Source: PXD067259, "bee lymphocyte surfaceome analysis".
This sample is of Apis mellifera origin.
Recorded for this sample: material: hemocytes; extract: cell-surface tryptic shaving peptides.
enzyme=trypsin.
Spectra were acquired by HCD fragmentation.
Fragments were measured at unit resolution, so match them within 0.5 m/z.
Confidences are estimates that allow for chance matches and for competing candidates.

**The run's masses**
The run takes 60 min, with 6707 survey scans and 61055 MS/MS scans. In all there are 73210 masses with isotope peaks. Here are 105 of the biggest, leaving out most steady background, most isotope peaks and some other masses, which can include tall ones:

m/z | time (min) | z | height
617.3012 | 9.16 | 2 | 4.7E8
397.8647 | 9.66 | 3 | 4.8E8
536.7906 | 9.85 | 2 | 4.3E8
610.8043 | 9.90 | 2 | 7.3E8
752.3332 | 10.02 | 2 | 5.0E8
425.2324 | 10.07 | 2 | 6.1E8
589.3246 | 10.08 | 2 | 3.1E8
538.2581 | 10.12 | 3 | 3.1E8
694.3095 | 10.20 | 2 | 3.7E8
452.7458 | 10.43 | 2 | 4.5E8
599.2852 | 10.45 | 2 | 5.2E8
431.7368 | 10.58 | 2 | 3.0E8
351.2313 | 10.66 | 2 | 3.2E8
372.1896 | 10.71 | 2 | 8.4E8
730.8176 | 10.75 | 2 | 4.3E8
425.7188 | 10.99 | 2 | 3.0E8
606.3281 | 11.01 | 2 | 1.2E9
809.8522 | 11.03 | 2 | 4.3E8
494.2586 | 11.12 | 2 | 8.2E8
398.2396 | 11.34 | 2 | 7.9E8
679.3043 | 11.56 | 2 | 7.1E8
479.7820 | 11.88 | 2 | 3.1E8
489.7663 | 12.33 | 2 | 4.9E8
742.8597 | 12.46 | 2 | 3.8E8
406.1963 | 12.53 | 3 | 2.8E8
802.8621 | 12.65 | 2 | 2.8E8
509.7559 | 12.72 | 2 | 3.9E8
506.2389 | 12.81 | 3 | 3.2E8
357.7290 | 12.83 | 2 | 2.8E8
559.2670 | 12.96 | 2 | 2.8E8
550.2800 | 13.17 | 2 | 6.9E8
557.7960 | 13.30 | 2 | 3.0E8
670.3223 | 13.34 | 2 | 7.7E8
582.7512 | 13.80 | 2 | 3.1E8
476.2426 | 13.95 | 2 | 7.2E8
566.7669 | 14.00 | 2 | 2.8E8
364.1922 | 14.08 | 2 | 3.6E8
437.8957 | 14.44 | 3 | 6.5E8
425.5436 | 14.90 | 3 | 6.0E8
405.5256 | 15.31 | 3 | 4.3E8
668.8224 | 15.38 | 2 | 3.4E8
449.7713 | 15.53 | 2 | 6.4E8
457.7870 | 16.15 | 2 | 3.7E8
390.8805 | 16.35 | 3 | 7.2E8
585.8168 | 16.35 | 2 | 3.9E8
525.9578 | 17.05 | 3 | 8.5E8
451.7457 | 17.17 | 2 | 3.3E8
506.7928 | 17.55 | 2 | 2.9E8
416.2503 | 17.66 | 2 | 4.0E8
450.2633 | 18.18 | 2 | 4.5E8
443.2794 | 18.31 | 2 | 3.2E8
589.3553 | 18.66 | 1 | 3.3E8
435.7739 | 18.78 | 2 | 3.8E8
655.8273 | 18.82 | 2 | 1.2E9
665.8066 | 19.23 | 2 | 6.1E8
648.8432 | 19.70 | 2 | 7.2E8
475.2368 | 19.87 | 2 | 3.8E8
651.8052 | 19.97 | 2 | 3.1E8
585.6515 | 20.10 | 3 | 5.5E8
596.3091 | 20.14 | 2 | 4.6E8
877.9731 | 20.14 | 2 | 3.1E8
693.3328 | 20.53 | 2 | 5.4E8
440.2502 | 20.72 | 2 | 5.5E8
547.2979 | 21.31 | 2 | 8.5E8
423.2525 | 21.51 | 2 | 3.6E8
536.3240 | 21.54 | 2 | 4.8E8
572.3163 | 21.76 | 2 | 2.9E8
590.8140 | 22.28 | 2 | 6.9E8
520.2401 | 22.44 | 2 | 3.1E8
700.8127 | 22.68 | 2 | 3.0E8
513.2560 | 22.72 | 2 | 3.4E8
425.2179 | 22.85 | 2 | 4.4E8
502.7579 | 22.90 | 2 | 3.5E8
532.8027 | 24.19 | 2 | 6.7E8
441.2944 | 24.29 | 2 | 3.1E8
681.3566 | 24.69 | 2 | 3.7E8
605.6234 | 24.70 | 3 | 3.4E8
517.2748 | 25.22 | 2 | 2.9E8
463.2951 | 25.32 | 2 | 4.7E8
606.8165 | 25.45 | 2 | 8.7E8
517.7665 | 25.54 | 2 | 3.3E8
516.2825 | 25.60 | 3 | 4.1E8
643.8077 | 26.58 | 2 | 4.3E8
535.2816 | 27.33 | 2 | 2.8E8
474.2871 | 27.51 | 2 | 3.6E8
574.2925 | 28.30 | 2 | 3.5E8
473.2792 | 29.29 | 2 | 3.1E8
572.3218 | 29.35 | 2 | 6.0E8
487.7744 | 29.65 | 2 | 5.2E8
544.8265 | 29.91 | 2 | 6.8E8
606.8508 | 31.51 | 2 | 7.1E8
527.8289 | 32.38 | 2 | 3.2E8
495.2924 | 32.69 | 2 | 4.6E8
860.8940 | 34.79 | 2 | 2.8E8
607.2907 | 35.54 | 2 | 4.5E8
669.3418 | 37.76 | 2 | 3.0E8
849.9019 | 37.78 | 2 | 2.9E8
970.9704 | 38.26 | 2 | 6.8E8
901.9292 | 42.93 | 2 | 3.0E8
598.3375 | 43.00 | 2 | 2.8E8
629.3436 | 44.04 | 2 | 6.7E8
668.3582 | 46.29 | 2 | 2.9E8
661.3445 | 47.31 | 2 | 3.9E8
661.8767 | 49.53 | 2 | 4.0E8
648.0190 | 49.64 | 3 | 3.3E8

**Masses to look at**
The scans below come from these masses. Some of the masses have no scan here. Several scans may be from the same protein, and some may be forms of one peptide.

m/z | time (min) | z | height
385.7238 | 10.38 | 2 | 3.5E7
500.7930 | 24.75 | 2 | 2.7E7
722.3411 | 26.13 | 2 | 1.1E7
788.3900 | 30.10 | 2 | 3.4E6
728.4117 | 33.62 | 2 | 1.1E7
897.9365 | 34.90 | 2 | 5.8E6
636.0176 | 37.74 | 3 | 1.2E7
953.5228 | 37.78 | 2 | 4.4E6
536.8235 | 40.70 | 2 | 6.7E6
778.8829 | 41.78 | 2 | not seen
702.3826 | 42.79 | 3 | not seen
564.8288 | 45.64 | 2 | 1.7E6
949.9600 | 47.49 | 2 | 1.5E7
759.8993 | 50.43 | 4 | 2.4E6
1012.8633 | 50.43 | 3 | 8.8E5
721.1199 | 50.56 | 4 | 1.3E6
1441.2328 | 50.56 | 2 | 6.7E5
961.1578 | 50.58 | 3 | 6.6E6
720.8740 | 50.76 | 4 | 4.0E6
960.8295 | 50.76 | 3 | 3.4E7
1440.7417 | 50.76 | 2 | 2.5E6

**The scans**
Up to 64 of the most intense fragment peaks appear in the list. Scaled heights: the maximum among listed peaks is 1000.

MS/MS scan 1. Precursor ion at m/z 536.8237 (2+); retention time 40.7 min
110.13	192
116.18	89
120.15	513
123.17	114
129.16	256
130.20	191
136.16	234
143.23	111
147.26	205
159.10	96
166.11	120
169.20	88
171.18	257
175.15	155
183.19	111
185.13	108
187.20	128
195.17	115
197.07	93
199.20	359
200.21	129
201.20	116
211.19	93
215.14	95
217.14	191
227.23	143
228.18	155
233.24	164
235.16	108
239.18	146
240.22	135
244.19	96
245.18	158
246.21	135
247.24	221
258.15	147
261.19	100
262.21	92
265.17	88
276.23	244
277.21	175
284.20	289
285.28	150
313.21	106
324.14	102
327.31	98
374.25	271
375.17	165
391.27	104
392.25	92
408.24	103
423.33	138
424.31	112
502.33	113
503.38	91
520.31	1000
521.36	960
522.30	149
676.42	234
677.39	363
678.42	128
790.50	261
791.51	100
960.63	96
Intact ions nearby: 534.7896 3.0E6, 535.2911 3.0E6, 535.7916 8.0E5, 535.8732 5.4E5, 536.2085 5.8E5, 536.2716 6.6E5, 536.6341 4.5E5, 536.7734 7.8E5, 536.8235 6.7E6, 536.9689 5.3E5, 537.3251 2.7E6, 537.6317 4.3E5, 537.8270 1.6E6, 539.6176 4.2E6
Shortlist: {"LGIIGVPFEK": "firm, 99%"}
From: Arginase (LOC552556, A0A7M7R8W9)
Peak identities: 120.15: F immonium | 129.16: y1-H2O+ | 143.23: a2+ | 147.26: y1+ | 171.18: b2+ | 258.15: y2-H2O+ | 276.23: y2+ | 284.20: b3+ | 423.33: y3+ | 502.33: y4-H2O+ | 520.31: y4+ | 676.42: y6+

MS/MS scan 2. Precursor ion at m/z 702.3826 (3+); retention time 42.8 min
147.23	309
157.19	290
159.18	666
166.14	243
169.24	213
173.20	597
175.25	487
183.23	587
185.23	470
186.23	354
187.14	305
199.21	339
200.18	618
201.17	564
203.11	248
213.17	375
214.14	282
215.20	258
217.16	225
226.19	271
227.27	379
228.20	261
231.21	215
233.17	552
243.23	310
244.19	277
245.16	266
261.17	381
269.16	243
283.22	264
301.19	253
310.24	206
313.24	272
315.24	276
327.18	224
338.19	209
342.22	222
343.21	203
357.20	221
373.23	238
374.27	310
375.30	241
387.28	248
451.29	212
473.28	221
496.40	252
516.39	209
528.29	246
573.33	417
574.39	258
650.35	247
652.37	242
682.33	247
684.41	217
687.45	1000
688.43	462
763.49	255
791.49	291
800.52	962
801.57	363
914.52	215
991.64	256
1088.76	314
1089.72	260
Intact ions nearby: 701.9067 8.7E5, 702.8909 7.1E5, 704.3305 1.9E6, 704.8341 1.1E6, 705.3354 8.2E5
Shortlist: {"AQLAEHIVENSLLNGEVIR": "firm, 99%"}
From: 3-hydroxyacyl-CoA dehydrogenase type-2 (725274, A0A7M7G1R7)
Peak identities: 157.19: y1-H2O+ or b3++ | 175.25: y1+ | 200.18: b2+ | 313.24: b3+ | 387.28: y3+ | 496.40: b9++ or b5-NH3+ | 516.39: y4+ | 573.33: y5+ | 650.35: b6+ | 687.45: y6+ | 688.43: y6+ 13C | 763.49: b7+ | 800.52: y7+ | 801.57: y7+ 13C | 991.64: b9+

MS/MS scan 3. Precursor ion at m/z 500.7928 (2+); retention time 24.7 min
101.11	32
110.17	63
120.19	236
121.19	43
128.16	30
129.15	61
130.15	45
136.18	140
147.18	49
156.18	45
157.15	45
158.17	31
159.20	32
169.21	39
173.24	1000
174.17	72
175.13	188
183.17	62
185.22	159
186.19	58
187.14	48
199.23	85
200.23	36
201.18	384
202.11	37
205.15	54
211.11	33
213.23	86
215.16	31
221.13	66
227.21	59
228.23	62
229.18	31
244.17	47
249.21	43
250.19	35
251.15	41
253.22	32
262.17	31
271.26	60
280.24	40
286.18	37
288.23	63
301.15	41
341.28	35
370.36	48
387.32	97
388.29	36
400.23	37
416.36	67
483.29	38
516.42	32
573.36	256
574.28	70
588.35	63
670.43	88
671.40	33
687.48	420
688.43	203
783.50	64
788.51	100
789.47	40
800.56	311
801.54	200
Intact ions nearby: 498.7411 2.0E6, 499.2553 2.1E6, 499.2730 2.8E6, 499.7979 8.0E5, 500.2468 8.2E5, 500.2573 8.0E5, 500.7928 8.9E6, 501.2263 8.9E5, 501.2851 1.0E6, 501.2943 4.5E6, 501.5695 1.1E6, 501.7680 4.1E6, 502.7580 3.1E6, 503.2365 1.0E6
Compared with scan 2, this peptide measures about 1104.55 Da lighter. Shared peaks include scan 2's y1+, y3+, y4+, y5+, y6+ and y7+.
Shortlist: {"SLLNGEVIR": "firm, 99%"}
From: 3-hydroxyacyl-CoA dehydrogenase type-2 (725274, A0A7M7G1R7)
Peak identities: 173.24: a2+ | 175.13: y1+ | 183.17: b2-H2O+ | 201.18: b2+ | 271.26: y2-NH3+ | 286.18: a3+ | 288.23: y2+ | 370.36: y3-NH3+ | 387.32: y3+ | 388.29: y3+ 13C | 516.42: y4+ | 573.36: y5+ | 574.28: y5+ 13C | 670.43: y6-NH3+ | 671.40: y6-NH3+ 13C | 687.48: y6+ | 688.43: y6+ 13C | 783.50: y7-NH3+ | 800.56: y7+ | 801.54: y7+ 13C

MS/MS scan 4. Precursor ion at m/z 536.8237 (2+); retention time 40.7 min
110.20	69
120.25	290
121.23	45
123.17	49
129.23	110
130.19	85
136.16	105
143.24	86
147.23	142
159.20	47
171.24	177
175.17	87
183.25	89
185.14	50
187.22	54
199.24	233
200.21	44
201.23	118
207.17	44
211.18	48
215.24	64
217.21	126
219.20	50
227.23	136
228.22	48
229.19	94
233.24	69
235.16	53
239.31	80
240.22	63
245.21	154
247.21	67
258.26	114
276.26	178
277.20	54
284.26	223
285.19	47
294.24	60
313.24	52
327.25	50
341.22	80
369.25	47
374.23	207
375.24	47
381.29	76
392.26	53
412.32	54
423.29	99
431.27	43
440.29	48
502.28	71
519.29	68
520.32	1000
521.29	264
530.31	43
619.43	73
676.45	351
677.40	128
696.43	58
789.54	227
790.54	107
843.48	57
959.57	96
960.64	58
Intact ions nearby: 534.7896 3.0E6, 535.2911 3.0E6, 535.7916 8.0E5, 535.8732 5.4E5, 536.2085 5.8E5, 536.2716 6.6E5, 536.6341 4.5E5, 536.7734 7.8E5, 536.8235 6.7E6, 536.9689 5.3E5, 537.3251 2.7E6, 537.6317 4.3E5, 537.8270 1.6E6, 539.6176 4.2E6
The same precursor as scan 1 and at about the same time. Recurring here: that scan's b2+, b3+, y1+, y2+, y3+, y4+ and y6+.
Shortlist: {"LGIIGVPFEK": "firm, 99%"}
From: Arginase (LOC552556, A0A7M7R8W9)
Peak identities: 120.25: F immonium | 129.23: y1-H2O+ | 143.24: a2+ | 147.23: y1+ | 171.24: b2+ | 258.26: y2-H2O+ | 276.26: y2+ | 284.26: b3+ | 423.29: y3+ | 502.28: y4-H2O+ | 520.32: y4+ | 521.29: y4+ 13C | 619.43: y5+ | 676.45: y6+ | 677.40: y6+ 13C | 789.54: y7+ | 790.54: y7+ 13C | 959.57: y9+ | 960.64: y9+ 13C

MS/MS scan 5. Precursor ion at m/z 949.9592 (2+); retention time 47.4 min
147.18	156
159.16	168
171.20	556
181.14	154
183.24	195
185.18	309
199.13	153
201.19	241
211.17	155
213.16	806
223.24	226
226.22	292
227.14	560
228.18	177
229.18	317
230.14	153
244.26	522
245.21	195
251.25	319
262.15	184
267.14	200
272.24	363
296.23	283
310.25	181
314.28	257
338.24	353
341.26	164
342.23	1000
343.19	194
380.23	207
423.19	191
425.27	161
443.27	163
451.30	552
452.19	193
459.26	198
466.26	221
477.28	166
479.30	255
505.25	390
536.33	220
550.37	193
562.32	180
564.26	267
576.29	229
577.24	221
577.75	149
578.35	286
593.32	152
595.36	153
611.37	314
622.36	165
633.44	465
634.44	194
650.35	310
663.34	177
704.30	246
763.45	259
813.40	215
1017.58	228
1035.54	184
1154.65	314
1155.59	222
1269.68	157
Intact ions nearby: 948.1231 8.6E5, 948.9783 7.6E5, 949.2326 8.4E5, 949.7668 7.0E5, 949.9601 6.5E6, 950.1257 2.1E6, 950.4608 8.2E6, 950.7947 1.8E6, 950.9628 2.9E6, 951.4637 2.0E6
Shortlist: {"LGTPDEYAQLAEHIVEN": "fair, 75%"}
From: 3-hydroxyacyl-CoA dehydrogenase type-2 (725274, A0A7M7G1R7), if the peptide is right
Peak identities: 171.20: b2+ | 244.26: a3+ | 262.15: y2+ | 272.24: b3+ | 341.26: a4+ | 466.26: b5-H2O+ | 562.32: y10++ | 593.32: y5-H2O+ | 595.36: b6-H2O+ | 611.37: y5+ | 1035.54: y9-NH3+ | 1269.68: y11-NH3+

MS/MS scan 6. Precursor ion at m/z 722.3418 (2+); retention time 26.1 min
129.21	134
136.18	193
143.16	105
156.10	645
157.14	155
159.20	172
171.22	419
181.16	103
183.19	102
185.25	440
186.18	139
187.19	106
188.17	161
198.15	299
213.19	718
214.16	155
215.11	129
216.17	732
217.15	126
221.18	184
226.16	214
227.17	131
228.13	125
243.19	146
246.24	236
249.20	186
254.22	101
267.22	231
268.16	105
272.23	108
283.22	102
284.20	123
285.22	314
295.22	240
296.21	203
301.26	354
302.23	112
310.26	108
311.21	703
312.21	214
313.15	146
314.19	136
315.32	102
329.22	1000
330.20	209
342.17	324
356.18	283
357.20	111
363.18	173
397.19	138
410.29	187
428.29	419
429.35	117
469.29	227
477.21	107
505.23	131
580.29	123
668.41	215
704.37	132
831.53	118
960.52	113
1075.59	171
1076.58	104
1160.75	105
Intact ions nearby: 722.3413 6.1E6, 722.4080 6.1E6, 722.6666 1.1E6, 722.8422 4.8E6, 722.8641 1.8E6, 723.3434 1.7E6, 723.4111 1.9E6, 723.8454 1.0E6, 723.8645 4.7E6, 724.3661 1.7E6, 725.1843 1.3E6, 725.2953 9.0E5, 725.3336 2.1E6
Shortlist: {"LGTPDEYAQLAEH": "firm, 99%"}
From: 3-hydroxyacyl-CoA dehydrogenase type-2 (725274, A0A7M7G1R7)
Peak identities: 136.18: Y immonium | 143.16: a2+ | 156.10: y1+ | 171.22: b2+ | 254.22: b3-H2O+ | 272.23: b3+ | 285.22: y2+ | 356.18: y3+ | 469.29: y4+ | 580.29: y5-NH3+ | 668.41: y6+ | 831.53: y7+ | 960.52: y8+ | 1075.59: y9+ | 1076.58: y9+ 13C

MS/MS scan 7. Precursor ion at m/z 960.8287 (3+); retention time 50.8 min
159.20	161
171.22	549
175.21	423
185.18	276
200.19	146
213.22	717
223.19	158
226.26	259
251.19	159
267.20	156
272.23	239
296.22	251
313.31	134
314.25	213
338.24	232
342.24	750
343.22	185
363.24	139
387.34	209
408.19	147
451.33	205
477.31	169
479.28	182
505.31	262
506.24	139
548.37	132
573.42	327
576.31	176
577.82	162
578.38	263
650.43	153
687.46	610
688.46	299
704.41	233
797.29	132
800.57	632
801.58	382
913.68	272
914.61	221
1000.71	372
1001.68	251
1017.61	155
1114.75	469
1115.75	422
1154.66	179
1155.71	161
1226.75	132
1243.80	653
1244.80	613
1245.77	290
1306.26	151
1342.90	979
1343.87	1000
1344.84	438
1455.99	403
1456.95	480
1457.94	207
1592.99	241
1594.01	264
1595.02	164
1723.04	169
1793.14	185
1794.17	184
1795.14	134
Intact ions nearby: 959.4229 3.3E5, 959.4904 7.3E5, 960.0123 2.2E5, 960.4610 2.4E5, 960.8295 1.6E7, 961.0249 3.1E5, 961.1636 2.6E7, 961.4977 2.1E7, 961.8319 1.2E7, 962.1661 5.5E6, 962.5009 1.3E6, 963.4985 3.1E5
Compared with scan 2, the neutral mass is about 775.34 Da heavier. Recurring here: scan 2's y1+, y3+, y5+, y6+ and y7+.
Shortlist: {"LGTPDEYAQLAEHIVENSLLNGEVIR": "firm, 99%"}
From: 3-hydroxyacyl-CoA dehydrogenase type-2 (725274, A0A7M7G1R7)
Peak identities: 171.22: b2+ | 175.21: y1+ | 272.23: b3+ | 387.34: y3+ | 573.42: y5+ | 687.46: y6+ | 688.46: y6+ 13C | 704.41: b13-H2O++ | 797.29: y14++ | 800.57: y7+ | 801.58: y7+ 13C | 913.68: y8+ | 1000.71: y9+ | 1001.68: y9+ 13C | 1017.61: y18++ | 1114.75: y10+ | 1154.66: b21++ | 1226.75: y11-NH3+ | 1243.80: y11+ | 1244.80: y11+ 13C | 1342.90: y12+ | 1343.87: y12+ 13C | 1455.99: y13+ | 1592.99: y14+ | 1594.01: y14+ 13C | 1793.14: y16+ | 1794.17: y16+ 13C

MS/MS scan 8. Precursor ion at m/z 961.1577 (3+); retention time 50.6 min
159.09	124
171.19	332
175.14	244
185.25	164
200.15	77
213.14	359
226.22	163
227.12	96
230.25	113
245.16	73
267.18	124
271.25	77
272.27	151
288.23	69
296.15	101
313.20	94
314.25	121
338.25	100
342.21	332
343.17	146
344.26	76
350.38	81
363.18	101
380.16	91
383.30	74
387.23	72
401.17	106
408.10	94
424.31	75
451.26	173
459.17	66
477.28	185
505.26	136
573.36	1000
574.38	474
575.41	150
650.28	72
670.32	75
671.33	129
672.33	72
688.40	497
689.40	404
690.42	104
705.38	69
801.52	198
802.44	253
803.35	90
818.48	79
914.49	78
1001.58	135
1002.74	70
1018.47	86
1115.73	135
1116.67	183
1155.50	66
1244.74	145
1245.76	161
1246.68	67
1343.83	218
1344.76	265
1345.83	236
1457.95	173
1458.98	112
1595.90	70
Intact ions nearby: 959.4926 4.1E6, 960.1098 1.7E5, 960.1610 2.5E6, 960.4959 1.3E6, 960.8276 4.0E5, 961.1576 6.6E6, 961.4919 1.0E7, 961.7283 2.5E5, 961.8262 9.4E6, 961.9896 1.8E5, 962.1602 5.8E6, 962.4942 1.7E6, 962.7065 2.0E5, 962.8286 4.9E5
Against scan 7, the neutral mass is about 0.99 Da heavier. The peaks in common include that scan's b2+, b3+, y1+, y3+ and y5+.
Shortlist: {"LGTPDEYAQLAEHIVENSLLN(+0.98)GEVIR": "good, 95%"}
From: 3-hydroxyacyl-CoA dehydrogenase type-2 (725274, A0A7M7G1R7)
Peak identities: 171.19: b2+ | 175.14: y1+ | 185.25: b4++ or y3-H2O++ | 271.25: y2-NH3+ | 272.27: b3+ | 288.23: y2+ | 387.23: y3+ | 424.31: b8++ | 573.36: y5+ | 574.38: y5+ 13C | 670.32: y6-H2O+ | 671.33: y6-NH3+ | 672.33: y6-NH3+ 13C | 688.40: y6+ | 801.52: y7+ | 914.49: y8+ | 1001.58: y9+ | 1002.74: y9+ 13C | 1018.47: y18++ | 1115.73: y10+ | 1244.74: y11+ | 1343.83: y12+

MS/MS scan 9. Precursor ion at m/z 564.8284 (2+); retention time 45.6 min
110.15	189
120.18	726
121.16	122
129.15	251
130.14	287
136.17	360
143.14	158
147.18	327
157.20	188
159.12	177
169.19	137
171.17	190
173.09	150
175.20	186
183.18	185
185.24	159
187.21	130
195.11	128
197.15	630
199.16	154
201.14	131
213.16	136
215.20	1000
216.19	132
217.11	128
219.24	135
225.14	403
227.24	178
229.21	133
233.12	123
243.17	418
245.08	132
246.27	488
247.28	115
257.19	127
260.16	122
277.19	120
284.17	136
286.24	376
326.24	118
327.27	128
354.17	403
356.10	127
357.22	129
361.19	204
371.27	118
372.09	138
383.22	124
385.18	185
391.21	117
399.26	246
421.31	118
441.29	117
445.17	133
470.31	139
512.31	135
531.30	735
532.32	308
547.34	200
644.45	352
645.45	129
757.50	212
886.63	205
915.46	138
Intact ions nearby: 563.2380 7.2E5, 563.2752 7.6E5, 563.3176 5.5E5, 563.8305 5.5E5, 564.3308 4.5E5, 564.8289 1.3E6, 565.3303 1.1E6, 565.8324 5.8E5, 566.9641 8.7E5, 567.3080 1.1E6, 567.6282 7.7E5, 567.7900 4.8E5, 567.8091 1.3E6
Shortlist: {"ELELLGLDVK": "firm, 98%"}
From: Arginase (LOC552556, A0A7M7R8W9)
Peak identities: 129.15: y1-H2O+ | 130.14: y1-NH3+ | 147.18: y1+ | 215.20: a2+ | 225.14: b2-H2O+ | 229.21: y2-NH3+ | 243.17: b2+ | 246.27: y2+ | 354.17: b3-H2O+ | 361.19: y3+ | 372.09: b3+ | 531.30: y5+ | 532.32: y5+ 13C | 644.45: y6+ | 645.45: y6+ 13C | 757.50: y7+ | 886.63: y8+

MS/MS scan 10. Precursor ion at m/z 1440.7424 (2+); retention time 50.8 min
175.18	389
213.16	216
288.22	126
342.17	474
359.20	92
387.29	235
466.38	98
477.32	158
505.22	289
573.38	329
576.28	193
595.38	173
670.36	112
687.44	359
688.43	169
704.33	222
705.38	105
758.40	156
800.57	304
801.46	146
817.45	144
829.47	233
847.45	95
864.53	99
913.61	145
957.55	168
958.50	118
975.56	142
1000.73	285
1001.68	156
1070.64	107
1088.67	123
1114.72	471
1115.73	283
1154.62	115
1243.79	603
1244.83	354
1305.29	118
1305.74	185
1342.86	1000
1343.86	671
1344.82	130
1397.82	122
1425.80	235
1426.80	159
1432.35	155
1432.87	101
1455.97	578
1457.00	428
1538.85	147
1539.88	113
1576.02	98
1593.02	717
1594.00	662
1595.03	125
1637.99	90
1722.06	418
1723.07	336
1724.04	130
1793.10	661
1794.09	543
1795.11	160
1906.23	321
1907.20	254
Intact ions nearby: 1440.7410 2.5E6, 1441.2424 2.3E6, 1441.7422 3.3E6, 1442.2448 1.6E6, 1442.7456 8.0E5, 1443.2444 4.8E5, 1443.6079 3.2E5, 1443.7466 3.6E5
The same neutral mass as scan 7, at another charge and at about the same time. Recurring here: scan 7's y8+, y9+, y10+, y11+, y12+, y13+, y14+ and y16+.
Shortlist: {"LGTPDEYAQLAEHIVENSLLNGEVIR": "firm, 99%"}
From: 3-hydroxyacyl-CoA dehydrogenase type-2 (725274, A0A7M7G1R7)
Peak identities: 175.18: y1+ | 288.22: y2+ | 387.29: y3+ | 466.38: b5-H2O+ | 573.38: y5+ | 595.38: b6-H2O+ | 687.44: y6+ | 688.43: y6+ 13C | 758.40: b7-H2O+ | 800.57: y7+ | 801.46: y7+ 13C | 829.47: b8-H2O+ | 847.45: b8+ | 913.61: y8+ | 957.55: b9-H2O+ | 975.56: b9+ | 1000.73: y9+ | 1001.68: y9+ 13C | 1070.64: b10-H2O+ | 1088.67: b10+ | 1114.72: y10+ | 1115.73: y10+ 13C | 1243.79: y11+ | 1244.83: y11+ 13C | 1305.29: y23++ | 1342.86: y12+ | 1343.86: y12+ 13C | 1397.82: a13+ | 1425.80: b13+ | 1426.80: b13+ 13C | 1455.97: y13+ | 1457.00: y13+ 13C | 1538.85: b14+ | 1539.88: b14+ 13C | 1576.02: y14-NH3+ | 1593.02: y14+ | 1594.00: y14+ 13C | 1637.99: b15+ | 1722.06: y15+ | 1723.07: y15+ 13C | 1793.10: y16+ | 1794.09: y16+ 13C | 1906.23: y17+ | 1907.20: y17+ 13C

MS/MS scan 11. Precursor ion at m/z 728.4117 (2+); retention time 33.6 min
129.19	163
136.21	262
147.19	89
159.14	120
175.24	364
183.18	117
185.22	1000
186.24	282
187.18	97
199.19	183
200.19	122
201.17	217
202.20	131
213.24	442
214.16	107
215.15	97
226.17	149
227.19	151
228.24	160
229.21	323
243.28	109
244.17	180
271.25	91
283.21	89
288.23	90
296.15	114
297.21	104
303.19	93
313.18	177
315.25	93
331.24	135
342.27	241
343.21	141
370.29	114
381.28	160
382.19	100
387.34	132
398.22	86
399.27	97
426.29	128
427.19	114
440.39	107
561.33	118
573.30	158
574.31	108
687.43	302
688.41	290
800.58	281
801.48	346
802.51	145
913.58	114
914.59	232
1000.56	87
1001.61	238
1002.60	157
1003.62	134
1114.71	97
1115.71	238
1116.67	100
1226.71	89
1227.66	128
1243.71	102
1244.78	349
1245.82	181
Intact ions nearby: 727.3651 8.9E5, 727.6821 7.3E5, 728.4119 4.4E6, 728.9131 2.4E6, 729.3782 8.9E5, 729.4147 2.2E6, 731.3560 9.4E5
Against scan 3, this peptide measures about 455.24 Da heavier. The peaks in common include scan 3's y1+, y2+, y3+, y5+, y6+ and y7+.
Shortlist: {"IVENSLLNGEVIR": "firm, 99%"}
From: 3-hydroxyacyl-CoA dehydrogenase type-2 (725274, A0A7M7G1R7)
Peak identities: 175.24: y1+ | 185.22: a2+ | 213.24: b2+ | 271.25: y2-NH3+ | 288.23: y2+ | 342.27: b3+ | 370.29: y3-NH3+ | 387.34: y3+ | 573.30: y5+ | 687.43: y6+ | 800.58: y7+ | 913.58: y8+ | 1000.56: y9+ | 1114.71: y10+ | 1226.71: y11-NH3+ | 1243.71: y11+

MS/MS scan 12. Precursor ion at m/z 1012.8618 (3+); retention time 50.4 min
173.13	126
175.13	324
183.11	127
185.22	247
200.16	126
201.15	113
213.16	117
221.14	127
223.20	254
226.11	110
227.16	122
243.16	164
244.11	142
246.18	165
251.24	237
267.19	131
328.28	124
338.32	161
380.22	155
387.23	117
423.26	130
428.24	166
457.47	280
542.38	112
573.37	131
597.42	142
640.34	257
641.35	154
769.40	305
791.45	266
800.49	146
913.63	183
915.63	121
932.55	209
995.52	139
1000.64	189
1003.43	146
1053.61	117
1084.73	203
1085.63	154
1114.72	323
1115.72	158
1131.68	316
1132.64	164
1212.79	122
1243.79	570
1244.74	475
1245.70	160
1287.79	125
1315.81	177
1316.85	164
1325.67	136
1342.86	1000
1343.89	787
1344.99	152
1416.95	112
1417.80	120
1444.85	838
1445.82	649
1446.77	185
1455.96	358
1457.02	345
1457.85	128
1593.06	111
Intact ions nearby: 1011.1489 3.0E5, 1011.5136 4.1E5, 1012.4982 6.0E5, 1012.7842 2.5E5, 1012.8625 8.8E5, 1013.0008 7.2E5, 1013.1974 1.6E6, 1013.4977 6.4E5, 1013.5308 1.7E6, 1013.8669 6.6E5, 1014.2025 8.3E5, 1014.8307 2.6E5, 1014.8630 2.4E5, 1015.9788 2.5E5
Compared with scan 10, this peptide measures about 156.09 Da heavier. Recurring here: scan 10's y7+, y8+, y9+, y10+, y11+, y12+, y13+ and y14+. Moved by the same mass: scan 10's b9+ to 1131.68 (b10+ here).
Shortlist: {"RLGTPDEYAQLAEHIVENSLLNGEVIR": "firm, 99%"}
From: 3-hydroxyacyl-CoA dehydrogenase type-2 (725274, A0A7M7G1R7)
Peak identities: 175.13: y1+ | 387.23: y3+ | 428.24: b4+ | 457.47: y8++ | 573.37: y5+ | 640.34: b6+ | 769.40: b7+ | 791.45: b14++ | 800.49: y7+ | 913.63: y8+ | 932.55: b8+ | 1000.64: y9+ | 1114.72: y10+ | 1115.72: y10+ 13C | 1131.68: b10+ | 1132.64: b10+ 13C | 1243.79: y11+ | 1287.79: a12+ | 1315.81: b12+ | 1316.85: b12+ 13C | 1325.67: b24++ | 1342.86: y12+ | 1343.89: y12+ 13C | 1444.85: b13+ | 1445.82: b13+ 13C | 1455.96: y13+ | 1457.02: y13+ 13C | 1593.06: y14+

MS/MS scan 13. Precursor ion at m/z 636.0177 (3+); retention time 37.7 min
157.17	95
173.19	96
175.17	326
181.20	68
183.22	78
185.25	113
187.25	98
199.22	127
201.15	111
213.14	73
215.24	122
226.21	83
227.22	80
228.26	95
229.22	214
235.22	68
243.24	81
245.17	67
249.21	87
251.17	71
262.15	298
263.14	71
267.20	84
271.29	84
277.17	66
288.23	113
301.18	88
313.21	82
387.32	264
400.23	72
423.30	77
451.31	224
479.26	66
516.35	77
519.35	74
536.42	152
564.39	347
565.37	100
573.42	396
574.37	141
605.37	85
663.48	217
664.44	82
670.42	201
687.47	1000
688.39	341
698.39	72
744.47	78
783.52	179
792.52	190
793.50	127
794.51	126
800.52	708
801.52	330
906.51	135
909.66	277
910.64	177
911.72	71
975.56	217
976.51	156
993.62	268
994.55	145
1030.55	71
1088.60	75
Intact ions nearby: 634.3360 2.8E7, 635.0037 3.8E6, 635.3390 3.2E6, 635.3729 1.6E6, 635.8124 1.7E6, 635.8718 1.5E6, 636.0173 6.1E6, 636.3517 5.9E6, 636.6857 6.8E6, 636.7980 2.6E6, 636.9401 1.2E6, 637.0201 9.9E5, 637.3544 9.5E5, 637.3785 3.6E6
Against scan 2, the neutral mass is about 199.09 Da lighter. The peaks in common include that scan's y1+, y3+, y4+, y5+, y6+ and y7+. Shifted by that mass: that scan's b6+ to 451.31 (b4+ here), b7+ to 564.39 (b5+ here), b9+ to 792.52 (b7+ here).
Shortlist: {"LAEHIVENSLLNGEVIR": "firm, 99%"}
From: 3-hydroxyacyl-CoA dehydrogenase type-2 (725274, A0A7M7G1R7)
Peak identities: 157.17: a2+ or y1-H2O+ | 175.17: y1+ | 185.25: b2+ | 226.21: b4++ | 271.29: y2-NH3+ | 288.23: y2+ | 387.32: y3+ | 423.30: a4+ | 451.31: b4+ | 516.35: y4+ | 536.42: a5+ | 564.39: b5+ | 565.37: b5+ 13C | 573.42: y5+ | 574.37: y5+ 13C | 663.48: b6+ | 664.44: b6+ 13C | 670.42: y6-NH3+ | 687.47: y6+ | 688.39: y6+ 13C | 783.52: y7-NH3+ | 792.52: b7+ | 800.52: y7+ | 801.52: y7+ 13C | 906.51: b8+ | 975.56: b9-H2O+ | 976.51: b9-H2O+ 13C | 993.62: b9+ | 994.55: b9+ 13C | 1088.60: b10-H2O+

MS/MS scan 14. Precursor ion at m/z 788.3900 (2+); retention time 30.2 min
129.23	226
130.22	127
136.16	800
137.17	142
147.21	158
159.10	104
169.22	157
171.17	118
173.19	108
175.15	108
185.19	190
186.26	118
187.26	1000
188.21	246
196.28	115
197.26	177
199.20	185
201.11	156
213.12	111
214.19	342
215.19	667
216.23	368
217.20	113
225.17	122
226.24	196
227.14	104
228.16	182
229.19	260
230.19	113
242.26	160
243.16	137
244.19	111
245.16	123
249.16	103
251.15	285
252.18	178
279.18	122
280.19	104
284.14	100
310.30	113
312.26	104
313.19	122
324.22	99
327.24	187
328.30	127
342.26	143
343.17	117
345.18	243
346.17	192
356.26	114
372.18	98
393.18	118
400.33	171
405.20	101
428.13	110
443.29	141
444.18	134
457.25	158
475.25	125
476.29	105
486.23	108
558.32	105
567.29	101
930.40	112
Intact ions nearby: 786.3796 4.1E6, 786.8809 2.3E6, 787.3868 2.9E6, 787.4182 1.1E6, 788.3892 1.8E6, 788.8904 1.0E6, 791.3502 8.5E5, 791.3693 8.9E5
Shortlist: {"QLYIQENTEFYK": "tentative, 45%"}
From: non-specific serine/threonine protein kinase (LOC727396, A0A7M7GXJ0), if the peptide is right
Peak identities: 129.23: y1-H2O+ | 136.16: Y immonium | 147.21: y1+ | 214.19: a2+ | 225.17: b2-NH3+ | 242.26: b2+ | 310.30: y2+ | 405.20: b3+ | 457.25: y3+ | 930.40: y7+

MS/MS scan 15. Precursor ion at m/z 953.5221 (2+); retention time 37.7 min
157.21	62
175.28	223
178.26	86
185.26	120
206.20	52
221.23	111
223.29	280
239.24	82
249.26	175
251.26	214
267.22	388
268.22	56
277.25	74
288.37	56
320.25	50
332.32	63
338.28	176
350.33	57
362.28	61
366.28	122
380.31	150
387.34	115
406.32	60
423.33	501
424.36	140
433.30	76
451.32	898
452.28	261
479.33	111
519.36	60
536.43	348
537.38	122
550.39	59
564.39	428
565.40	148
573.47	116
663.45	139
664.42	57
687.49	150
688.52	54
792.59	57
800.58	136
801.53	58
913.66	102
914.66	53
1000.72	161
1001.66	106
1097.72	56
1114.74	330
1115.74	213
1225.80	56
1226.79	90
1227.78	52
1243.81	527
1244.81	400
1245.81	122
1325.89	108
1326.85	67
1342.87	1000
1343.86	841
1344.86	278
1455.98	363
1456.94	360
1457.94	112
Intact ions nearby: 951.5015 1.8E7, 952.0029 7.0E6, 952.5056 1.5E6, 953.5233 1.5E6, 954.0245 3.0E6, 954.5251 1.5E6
The same neutral mass as scan 13, in a different charge state and at about the same time. Shared peaks include scan 13's b6+, b7+, y1+, y2+, y3+, y5+, y6+ and y7+.
Shortlist: {"LAEHIVENSLLNGEVIR": "firm, 99%"}
From: 3-hydroxyacyl-CoA dehydrogenase type-2 (725274, A0A7M7G1R7)
Peak identities: 175.28: y1+ | 185.26: b2+ | 288.37: y2+ | 387.34: y3+ | 423.33: a4+ | 433.30: b4-H2O+ | 451.32: b4+ | 452.28: b4+ 13C | 536.43: a5+ | 564.39: b5+ | 565.40: b5+ 13C | 573.47: y5+ | 663.45: b6+ | 664.42: b6+ 13C | 687.49: y6+ | 688.52: y6+ 13C | 792.59: b7+ | 800.58: y7+ | 801.53: y7+ 13C | 913.66: y8+ | 914.66: y8+ 13C | 1000.72: y9+ | 1001.66: y9+ 13C | 1097.72: y10-NH3+ | 1114.74: y10+ | 1115.74: y10+ 13C | 1225.80: y11-H2O+ | 1226.79: y11-NH3+ | 1227.78: y11-NH3+ 13C | 1243.81: y11+ | 1244.81: y11+ 13C | 1325.89: y12-NH3+ | 1326.85: y12-NH3+ 13C | 1342.87: y12+ | 1343.86: y12+ 13C | 1455.98: y13+ | 1456.94: y13+ 13C

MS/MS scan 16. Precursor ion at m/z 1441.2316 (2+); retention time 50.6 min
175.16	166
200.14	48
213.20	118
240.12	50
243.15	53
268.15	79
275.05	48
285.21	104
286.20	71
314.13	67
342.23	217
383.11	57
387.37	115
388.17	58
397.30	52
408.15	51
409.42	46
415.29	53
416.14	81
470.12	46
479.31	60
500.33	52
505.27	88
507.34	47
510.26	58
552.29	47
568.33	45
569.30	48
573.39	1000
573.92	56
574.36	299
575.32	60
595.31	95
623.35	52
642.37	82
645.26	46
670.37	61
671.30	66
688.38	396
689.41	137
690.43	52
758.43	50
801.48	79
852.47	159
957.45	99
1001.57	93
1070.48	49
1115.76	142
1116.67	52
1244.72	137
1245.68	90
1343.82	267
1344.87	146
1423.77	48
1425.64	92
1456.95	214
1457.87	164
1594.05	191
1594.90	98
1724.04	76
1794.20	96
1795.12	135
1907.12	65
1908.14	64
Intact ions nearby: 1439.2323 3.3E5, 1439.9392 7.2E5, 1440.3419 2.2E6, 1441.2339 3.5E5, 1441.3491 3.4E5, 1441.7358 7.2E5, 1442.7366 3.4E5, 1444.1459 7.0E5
The same neutral mass as scan 8, in a different charge state and at about the same time. Shared peaks include that scan's y3+, y5+, y6+, y7+, y9+, y10+, y11+ and y12+.
Shortlist: {"LGTPDEYAQLAEHIVENSLLN(+0.98)GEVIR": "good, 90%"}
From: 3-hydroxyacyl-CoA dehydrogenase type-2 (725274, A0A7M7G1R7)
Peak identities: 175.16: y1+ | 387.37: y3+ | 573.39: y5+ | 595.31: b6-H2O+ | 670.37: y6-H2O+ | 671.30: y6-NH3+ | 688.38: y6+ | 689.41: y6+ 13C | 758.43: b7-H2O+ | 801.48: y7+ | 957.45: b9-H2O+ | 1001.57: y9+ | 1070.48: b10-H2O+ | 1115.76: y10+ | 1116.67: y10+ 13C | 1244.72: y11+ | 1245.68: y11+ 13C | 1343.82: y12+ | 1344.87: y12+ 13C | 1425.64: b13+ | 1456.95: y13+ | 1457.87: y13+ 13C | 1594.05: y14+ | 1594.90: y14+ 13C | 1794.20: y16+ | 1907.12: y17+ | 1908.14: y17+ 13C

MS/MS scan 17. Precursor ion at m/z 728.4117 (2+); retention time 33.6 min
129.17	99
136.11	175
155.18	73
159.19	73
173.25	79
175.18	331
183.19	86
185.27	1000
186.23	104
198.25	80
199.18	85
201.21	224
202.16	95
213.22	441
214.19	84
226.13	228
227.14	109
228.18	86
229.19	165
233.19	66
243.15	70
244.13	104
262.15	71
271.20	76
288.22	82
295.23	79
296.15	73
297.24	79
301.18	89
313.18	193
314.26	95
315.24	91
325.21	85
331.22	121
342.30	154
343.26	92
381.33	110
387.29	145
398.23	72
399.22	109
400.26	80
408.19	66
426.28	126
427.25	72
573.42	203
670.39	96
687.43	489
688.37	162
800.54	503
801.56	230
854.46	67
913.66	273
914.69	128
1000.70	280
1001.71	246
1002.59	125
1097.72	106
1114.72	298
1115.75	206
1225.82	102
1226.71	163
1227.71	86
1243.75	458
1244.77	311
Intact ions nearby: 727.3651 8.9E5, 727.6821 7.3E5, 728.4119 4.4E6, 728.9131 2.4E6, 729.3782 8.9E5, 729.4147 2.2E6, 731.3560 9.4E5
The same precursor as scan 11 and at about the same time. Recurring here: that scan's y3+, y5+, y6+, y7+, y8+, y9+, y10+ and y11+.
Shortlist: {"IVENSLLNGEVIR": "firm, 99%"}
From: 3-hydroxyacyl-CoA dehydrogenase type-2 (725274, A0A7M7G1R7)
Peak identities: 175.18: y1+ | 185.27: a2+ | 213.22: b2+ | 271.20: y2-NH3+ | 288.22: y2+ | 342.30: b3+ | 387.29: y3+ | 573.42: y5+ | 670.39: y6-NH3+ | 687.43: y6+ | 688.37: y6+ 13C | 800.54: y7+ | 801.56: y7+ 13C | 913.66: y8+ | 914.69: y8+ 13C | 1000.70: y9+ | 1114.72: y10+ | 1115.75: y10+ 13C | 1226.71: y11-NH3+ | 1227.71: y11-NH3+ 13C | 1243.75: y11+ | 1244.77: y11+ 13C

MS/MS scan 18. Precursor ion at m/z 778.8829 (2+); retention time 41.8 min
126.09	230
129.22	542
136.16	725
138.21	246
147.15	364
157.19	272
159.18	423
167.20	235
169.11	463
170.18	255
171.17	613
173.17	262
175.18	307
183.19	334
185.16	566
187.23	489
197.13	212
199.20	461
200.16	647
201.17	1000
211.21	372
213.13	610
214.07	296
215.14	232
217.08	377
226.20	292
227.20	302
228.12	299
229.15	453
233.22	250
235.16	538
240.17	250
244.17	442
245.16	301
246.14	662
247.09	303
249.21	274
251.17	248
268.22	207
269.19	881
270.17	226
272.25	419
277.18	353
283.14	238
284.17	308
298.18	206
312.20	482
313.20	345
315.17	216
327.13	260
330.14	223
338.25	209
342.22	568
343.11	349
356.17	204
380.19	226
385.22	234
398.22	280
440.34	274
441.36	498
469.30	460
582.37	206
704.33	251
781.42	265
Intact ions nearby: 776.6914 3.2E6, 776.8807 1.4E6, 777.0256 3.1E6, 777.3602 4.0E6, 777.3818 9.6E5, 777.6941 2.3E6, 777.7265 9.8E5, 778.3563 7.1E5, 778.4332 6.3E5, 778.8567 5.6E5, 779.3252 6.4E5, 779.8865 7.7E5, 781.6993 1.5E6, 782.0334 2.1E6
Against scan 6, the neutral mass is about 113.08 Da heavier. Recurring here: scan 6's b2+ and b3+. Shifted by that mass: scan 6's y1+ to 269.19 (y2+ here), y2+ to 398.22 (y3+ here), y3+ to 469.30 (y4+ here), y4+ to 582.37 (y5+ here), y6+ to 781.42 (y7+ here).
Shortlist: {"LGTPDEYAQLAEHI": "firm, 99%"}
From: 3-hydroxyacyl-CoA dehydrogenase type-2 (725274, A0A7M7G1R7)
Peak identities: 136.16: Y immonium | 171.17: b2+ | 244.17: a3+ | 251.17: y2-H2O+ | 269.19: y2+ | 272.25: b3+ | 380.19: y3-H2O+ | 398.22: y3+ | 469.30: y4+ | 582.37: y5+ | 781.42: y7+

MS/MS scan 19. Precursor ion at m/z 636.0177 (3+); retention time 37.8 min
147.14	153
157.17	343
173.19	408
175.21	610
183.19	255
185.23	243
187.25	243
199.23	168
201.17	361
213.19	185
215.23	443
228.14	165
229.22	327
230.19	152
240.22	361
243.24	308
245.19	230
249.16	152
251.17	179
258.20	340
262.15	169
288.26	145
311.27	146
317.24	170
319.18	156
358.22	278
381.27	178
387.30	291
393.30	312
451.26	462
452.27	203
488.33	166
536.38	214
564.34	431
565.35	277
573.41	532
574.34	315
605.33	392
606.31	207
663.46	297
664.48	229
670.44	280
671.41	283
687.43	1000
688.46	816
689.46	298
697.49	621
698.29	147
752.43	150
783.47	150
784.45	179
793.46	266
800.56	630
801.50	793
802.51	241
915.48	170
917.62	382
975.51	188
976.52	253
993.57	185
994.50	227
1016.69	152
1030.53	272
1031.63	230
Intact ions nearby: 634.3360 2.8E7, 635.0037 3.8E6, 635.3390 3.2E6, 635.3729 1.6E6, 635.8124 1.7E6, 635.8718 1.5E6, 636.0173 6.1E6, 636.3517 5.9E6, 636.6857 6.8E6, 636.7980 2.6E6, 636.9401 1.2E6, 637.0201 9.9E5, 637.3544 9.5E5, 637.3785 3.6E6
The same precursor as scan 13 and at about the same time. The peaks in common include that scan's b6+, b9+, y1+, y2+, y3+, y5+, y6+ and y7+.
Shortlist: {"LAEHIVENSLLNGEVIR": "firm, 99%"}
From: 3-hydroxyacyl-CoA dehydrogenase type-2 (725274, A0A7M7G1R7)
Peak identities: 157.17: a2+ or y1-H2O+ | 175.21: y1+ | 185.23: b2+ | 288.26: y2+ | 387.30: y3+ | 451.26: b4+ | 488.33: b9-H2O++ | 536.38: a5+ | 564.34: b5+ | 573.41: y5+ | 663.46: b6+ | 670.44: y6-NH3+ | 687.43: y6+ | 783.47: y7-NH3+ | 800.56: y7+ | 975.51: b9-H2O+ | 993.57: b9+

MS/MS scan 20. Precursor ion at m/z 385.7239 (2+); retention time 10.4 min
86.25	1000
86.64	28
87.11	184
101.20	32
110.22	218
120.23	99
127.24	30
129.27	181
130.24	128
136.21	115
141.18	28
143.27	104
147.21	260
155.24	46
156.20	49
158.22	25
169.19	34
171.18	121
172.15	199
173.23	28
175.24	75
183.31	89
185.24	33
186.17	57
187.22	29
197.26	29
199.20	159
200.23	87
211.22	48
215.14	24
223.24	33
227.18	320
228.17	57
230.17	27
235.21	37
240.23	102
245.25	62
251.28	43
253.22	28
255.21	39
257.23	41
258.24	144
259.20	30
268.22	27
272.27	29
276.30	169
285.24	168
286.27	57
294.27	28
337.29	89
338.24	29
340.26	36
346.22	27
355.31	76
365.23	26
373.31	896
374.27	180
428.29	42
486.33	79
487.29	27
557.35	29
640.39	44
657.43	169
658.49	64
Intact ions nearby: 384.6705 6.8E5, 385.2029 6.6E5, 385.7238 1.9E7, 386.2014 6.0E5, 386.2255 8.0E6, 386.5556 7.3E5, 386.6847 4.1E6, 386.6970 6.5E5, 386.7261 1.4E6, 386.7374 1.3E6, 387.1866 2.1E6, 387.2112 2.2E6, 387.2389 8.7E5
Shortlist: {"LGNLPEK": "firm, 99%"}
From: 3-hydroxyacyl-CoA dehydrogenase type-2 (725274, A0A7M7G1R7)
Peak identities: 129.27: y1-H2O+ | 143.27: a2+ | 147.21: y1+ | 171.18: b2+ | 257.23: a3+ | 258.24: y2-H2O+ | 268.22: b3-NH3+ | 276.30: y2+ | 285.24: b3+ | 355.31: y3-H2O+ | 373.31: y3+ | 374.27: y3+ 13C | 486.33: y4+ | 487.29: y4+ 13C | 640.39: y6-NH3+ | 657.43: y6+ | 658.49: y6+ 13C

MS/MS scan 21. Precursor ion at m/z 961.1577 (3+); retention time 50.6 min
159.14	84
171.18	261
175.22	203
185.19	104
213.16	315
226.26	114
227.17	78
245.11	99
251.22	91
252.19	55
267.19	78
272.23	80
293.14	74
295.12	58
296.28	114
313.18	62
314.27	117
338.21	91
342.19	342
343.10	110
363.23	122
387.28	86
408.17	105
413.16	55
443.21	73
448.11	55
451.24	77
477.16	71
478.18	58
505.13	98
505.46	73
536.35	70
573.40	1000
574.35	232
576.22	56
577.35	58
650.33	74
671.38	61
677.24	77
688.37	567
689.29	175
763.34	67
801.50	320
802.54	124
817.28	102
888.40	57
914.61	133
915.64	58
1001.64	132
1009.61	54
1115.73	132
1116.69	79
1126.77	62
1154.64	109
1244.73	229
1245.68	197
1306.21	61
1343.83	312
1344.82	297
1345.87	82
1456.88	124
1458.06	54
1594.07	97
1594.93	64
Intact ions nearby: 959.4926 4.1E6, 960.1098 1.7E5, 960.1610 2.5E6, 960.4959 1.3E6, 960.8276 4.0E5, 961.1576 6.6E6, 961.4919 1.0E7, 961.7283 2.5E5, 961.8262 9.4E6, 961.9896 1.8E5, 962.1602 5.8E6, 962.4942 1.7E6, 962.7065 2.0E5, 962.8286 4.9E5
The same precursor as scan 8 and at about the same time. Shared peaks include scan 8's y5+, y6+, y7+, y8+, y9+, y10+, y11+ and y12+.
Shortlist: {"LGTPDEYAQLAEHIVENSLLN(+0.98)GEVIR": "good, 95%"}
From: 3-hydroxyacyl-CoA dehydrogenase type-2 (725274, A0A7M7G1R7)
Peak identities: 171.18: b2+ | 175.22: y1+ | 185.19: b4++ or y3-H2O++ | 272.23: b3+ | 387.28: y3+ | 573.40: y5+ | 574.35: y5+ 13C | 671.38: y6-NH3+ | 688.37: y6+ | 689.29: y6+ 13C | 801.50: y7+ | 802.54: y7+ 13C | 914.61: y8+ | 915.64: y8+ 13C | 1001.64: y9+ | 1115.73: y10+ | 1116.69: y10+ 13C | 1244.73: y11+ | 1245.68: y11+ 13C | 1343.83: y12+ | 1344.82: y12+ 13C | 1456.88: y13+ | 1458.06: y13+ 13C | 1594.07: y14+ | 1594.93: y14+ 13C

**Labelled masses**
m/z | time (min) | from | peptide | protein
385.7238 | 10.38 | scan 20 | LGNLPEK | 3-hydroxyacyl-CoA dehydrogenase type-2 (A0A7M7G1R7)
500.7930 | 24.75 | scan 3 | SLLNGEVIR | 3-hydroxyacyl-CoA dehydrogenase type-2 (A0A7M7G1R7)
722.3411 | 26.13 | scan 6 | LGTPDEYAQLAEH | 3-hydroxyacyl-CoA dehydrogenase type-2 (A0A7M7G1R7)
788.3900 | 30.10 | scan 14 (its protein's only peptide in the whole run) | QLYIQENTEFYK (only a guess) | non-specific serine/threonine protein kinase (A0A7M7GXJ0), if the peptide is right (rests on one peptide)
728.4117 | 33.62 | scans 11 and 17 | IVENSLLNGEVIR | 3-hydroxyacyl-CoA dehydrogenase type-2 (A0A7M7G1R7)
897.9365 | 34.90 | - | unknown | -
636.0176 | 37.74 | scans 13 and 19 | LAEHIVENSLLNGEVIR | 3-hydroxyacyl-CoA dehydrogenase type-2 (A0A7M7G1R7)
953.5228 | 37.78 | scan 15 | LAEHIVENSLLNGEVIR | 3-hydroxyacyl-CoA dehydrogenase type-2 (A0A7M7G1R7)
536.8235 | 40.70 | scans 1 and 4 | LGIIGVPFEK | Arginase (A0A7M7R8W9)
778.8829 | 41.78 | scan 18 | LGTPDEYAQLAEHI | 3-hydroxyacyl-CoA dehydrogenase type-2 (A0A7M7G1R7)
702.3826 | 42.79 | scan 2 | AQLAEHIVENSLLNGEVIR | 3-hydroxyacyl-CoA dehydrogenase type-2 (A0A7M7G1R7)
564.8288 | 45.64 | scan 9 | ELELLGLDVK | Arginase (A0A7M7R8W9)
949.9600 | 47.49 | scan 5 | LGTPDEYAQLAEHIVEN (uncertain) | 3-hydroxyacyl-CoA dehydrogenase type-2 (A0A7M7G1R7), if the peptide is right
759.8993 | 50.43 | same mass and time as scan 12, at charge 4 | RLGTPDEYAQLAEHIVENSLLNGEVIR | 3-hydroxyacyl-CoA dehydrogenase type-2 (A0A7M7G1R7)
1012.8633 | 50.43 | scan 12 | RLGTPDEYAQLAEHIVENSLLNGEVIR | 3-hydroxyacyl-CoA dehydrogenase type-2 (A0A7M7G1R7)
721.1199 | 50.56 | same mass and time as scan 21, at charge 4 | LGTPDEYAQLAEHIVENSLLN(+0.98)GEVIR | 3-hydroxyacyl-CoA dehydrogenase type-2 (A0A7M7G1R7)
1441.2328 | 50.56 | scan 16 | LGTPDEYAQLAEHIVENSLLN(+0.98)GEVIR | 3-hydroxyacyl-CoA dehydrogenase type-2 (A0A7M7G1R7)
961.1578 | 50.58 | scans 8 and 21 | LGTPDEYAQLAEHIVENSLLN(+0.98)GEVIR | 3-hydroxyacyl-CoA dehydrogenase type-2 (A0A7M7G1R7)
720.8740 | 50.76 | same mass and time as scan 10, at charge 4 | LGTPDEYAQLAEHIVENSLLNGEVIR | 3-hydroxyacyl-CoA dehydrogenase type-2 (A0A7M7G1R7)
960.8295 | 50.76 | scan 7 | LGTPDEYAQLAEHIVENSLLNGEVIR | 3-hydroxyacyl-CoA dehydrogenase type-2 (A0A7M7G1R7)
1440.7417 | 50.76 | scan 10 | LGTPDEYAQLAEHIVENSLLNGEVIR | 3-hydroxyacyl-CoA dehydrogenase type-2 (A0A7M7G1R7)

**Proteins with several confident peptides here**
- Scans 1, 4 and 9: 2 peptides of Arginase (LOC552556, A0A7M7R8W9). These scans cover residues 22-31 and 53-62 of its 338 residues.
- Scans 2, 3, 6, 7, 8, 10, 11, 12, 13, 15, 16, 17, 18, 19, 20 and 21: 9 peptides of 3-hydroxyacyl-CoA dehydrogenase type-2 (725274, A0A7M7G1R7). These scans cover residues 199-205 and 219-245 of its 254 residues. Scan 5 may belong here too.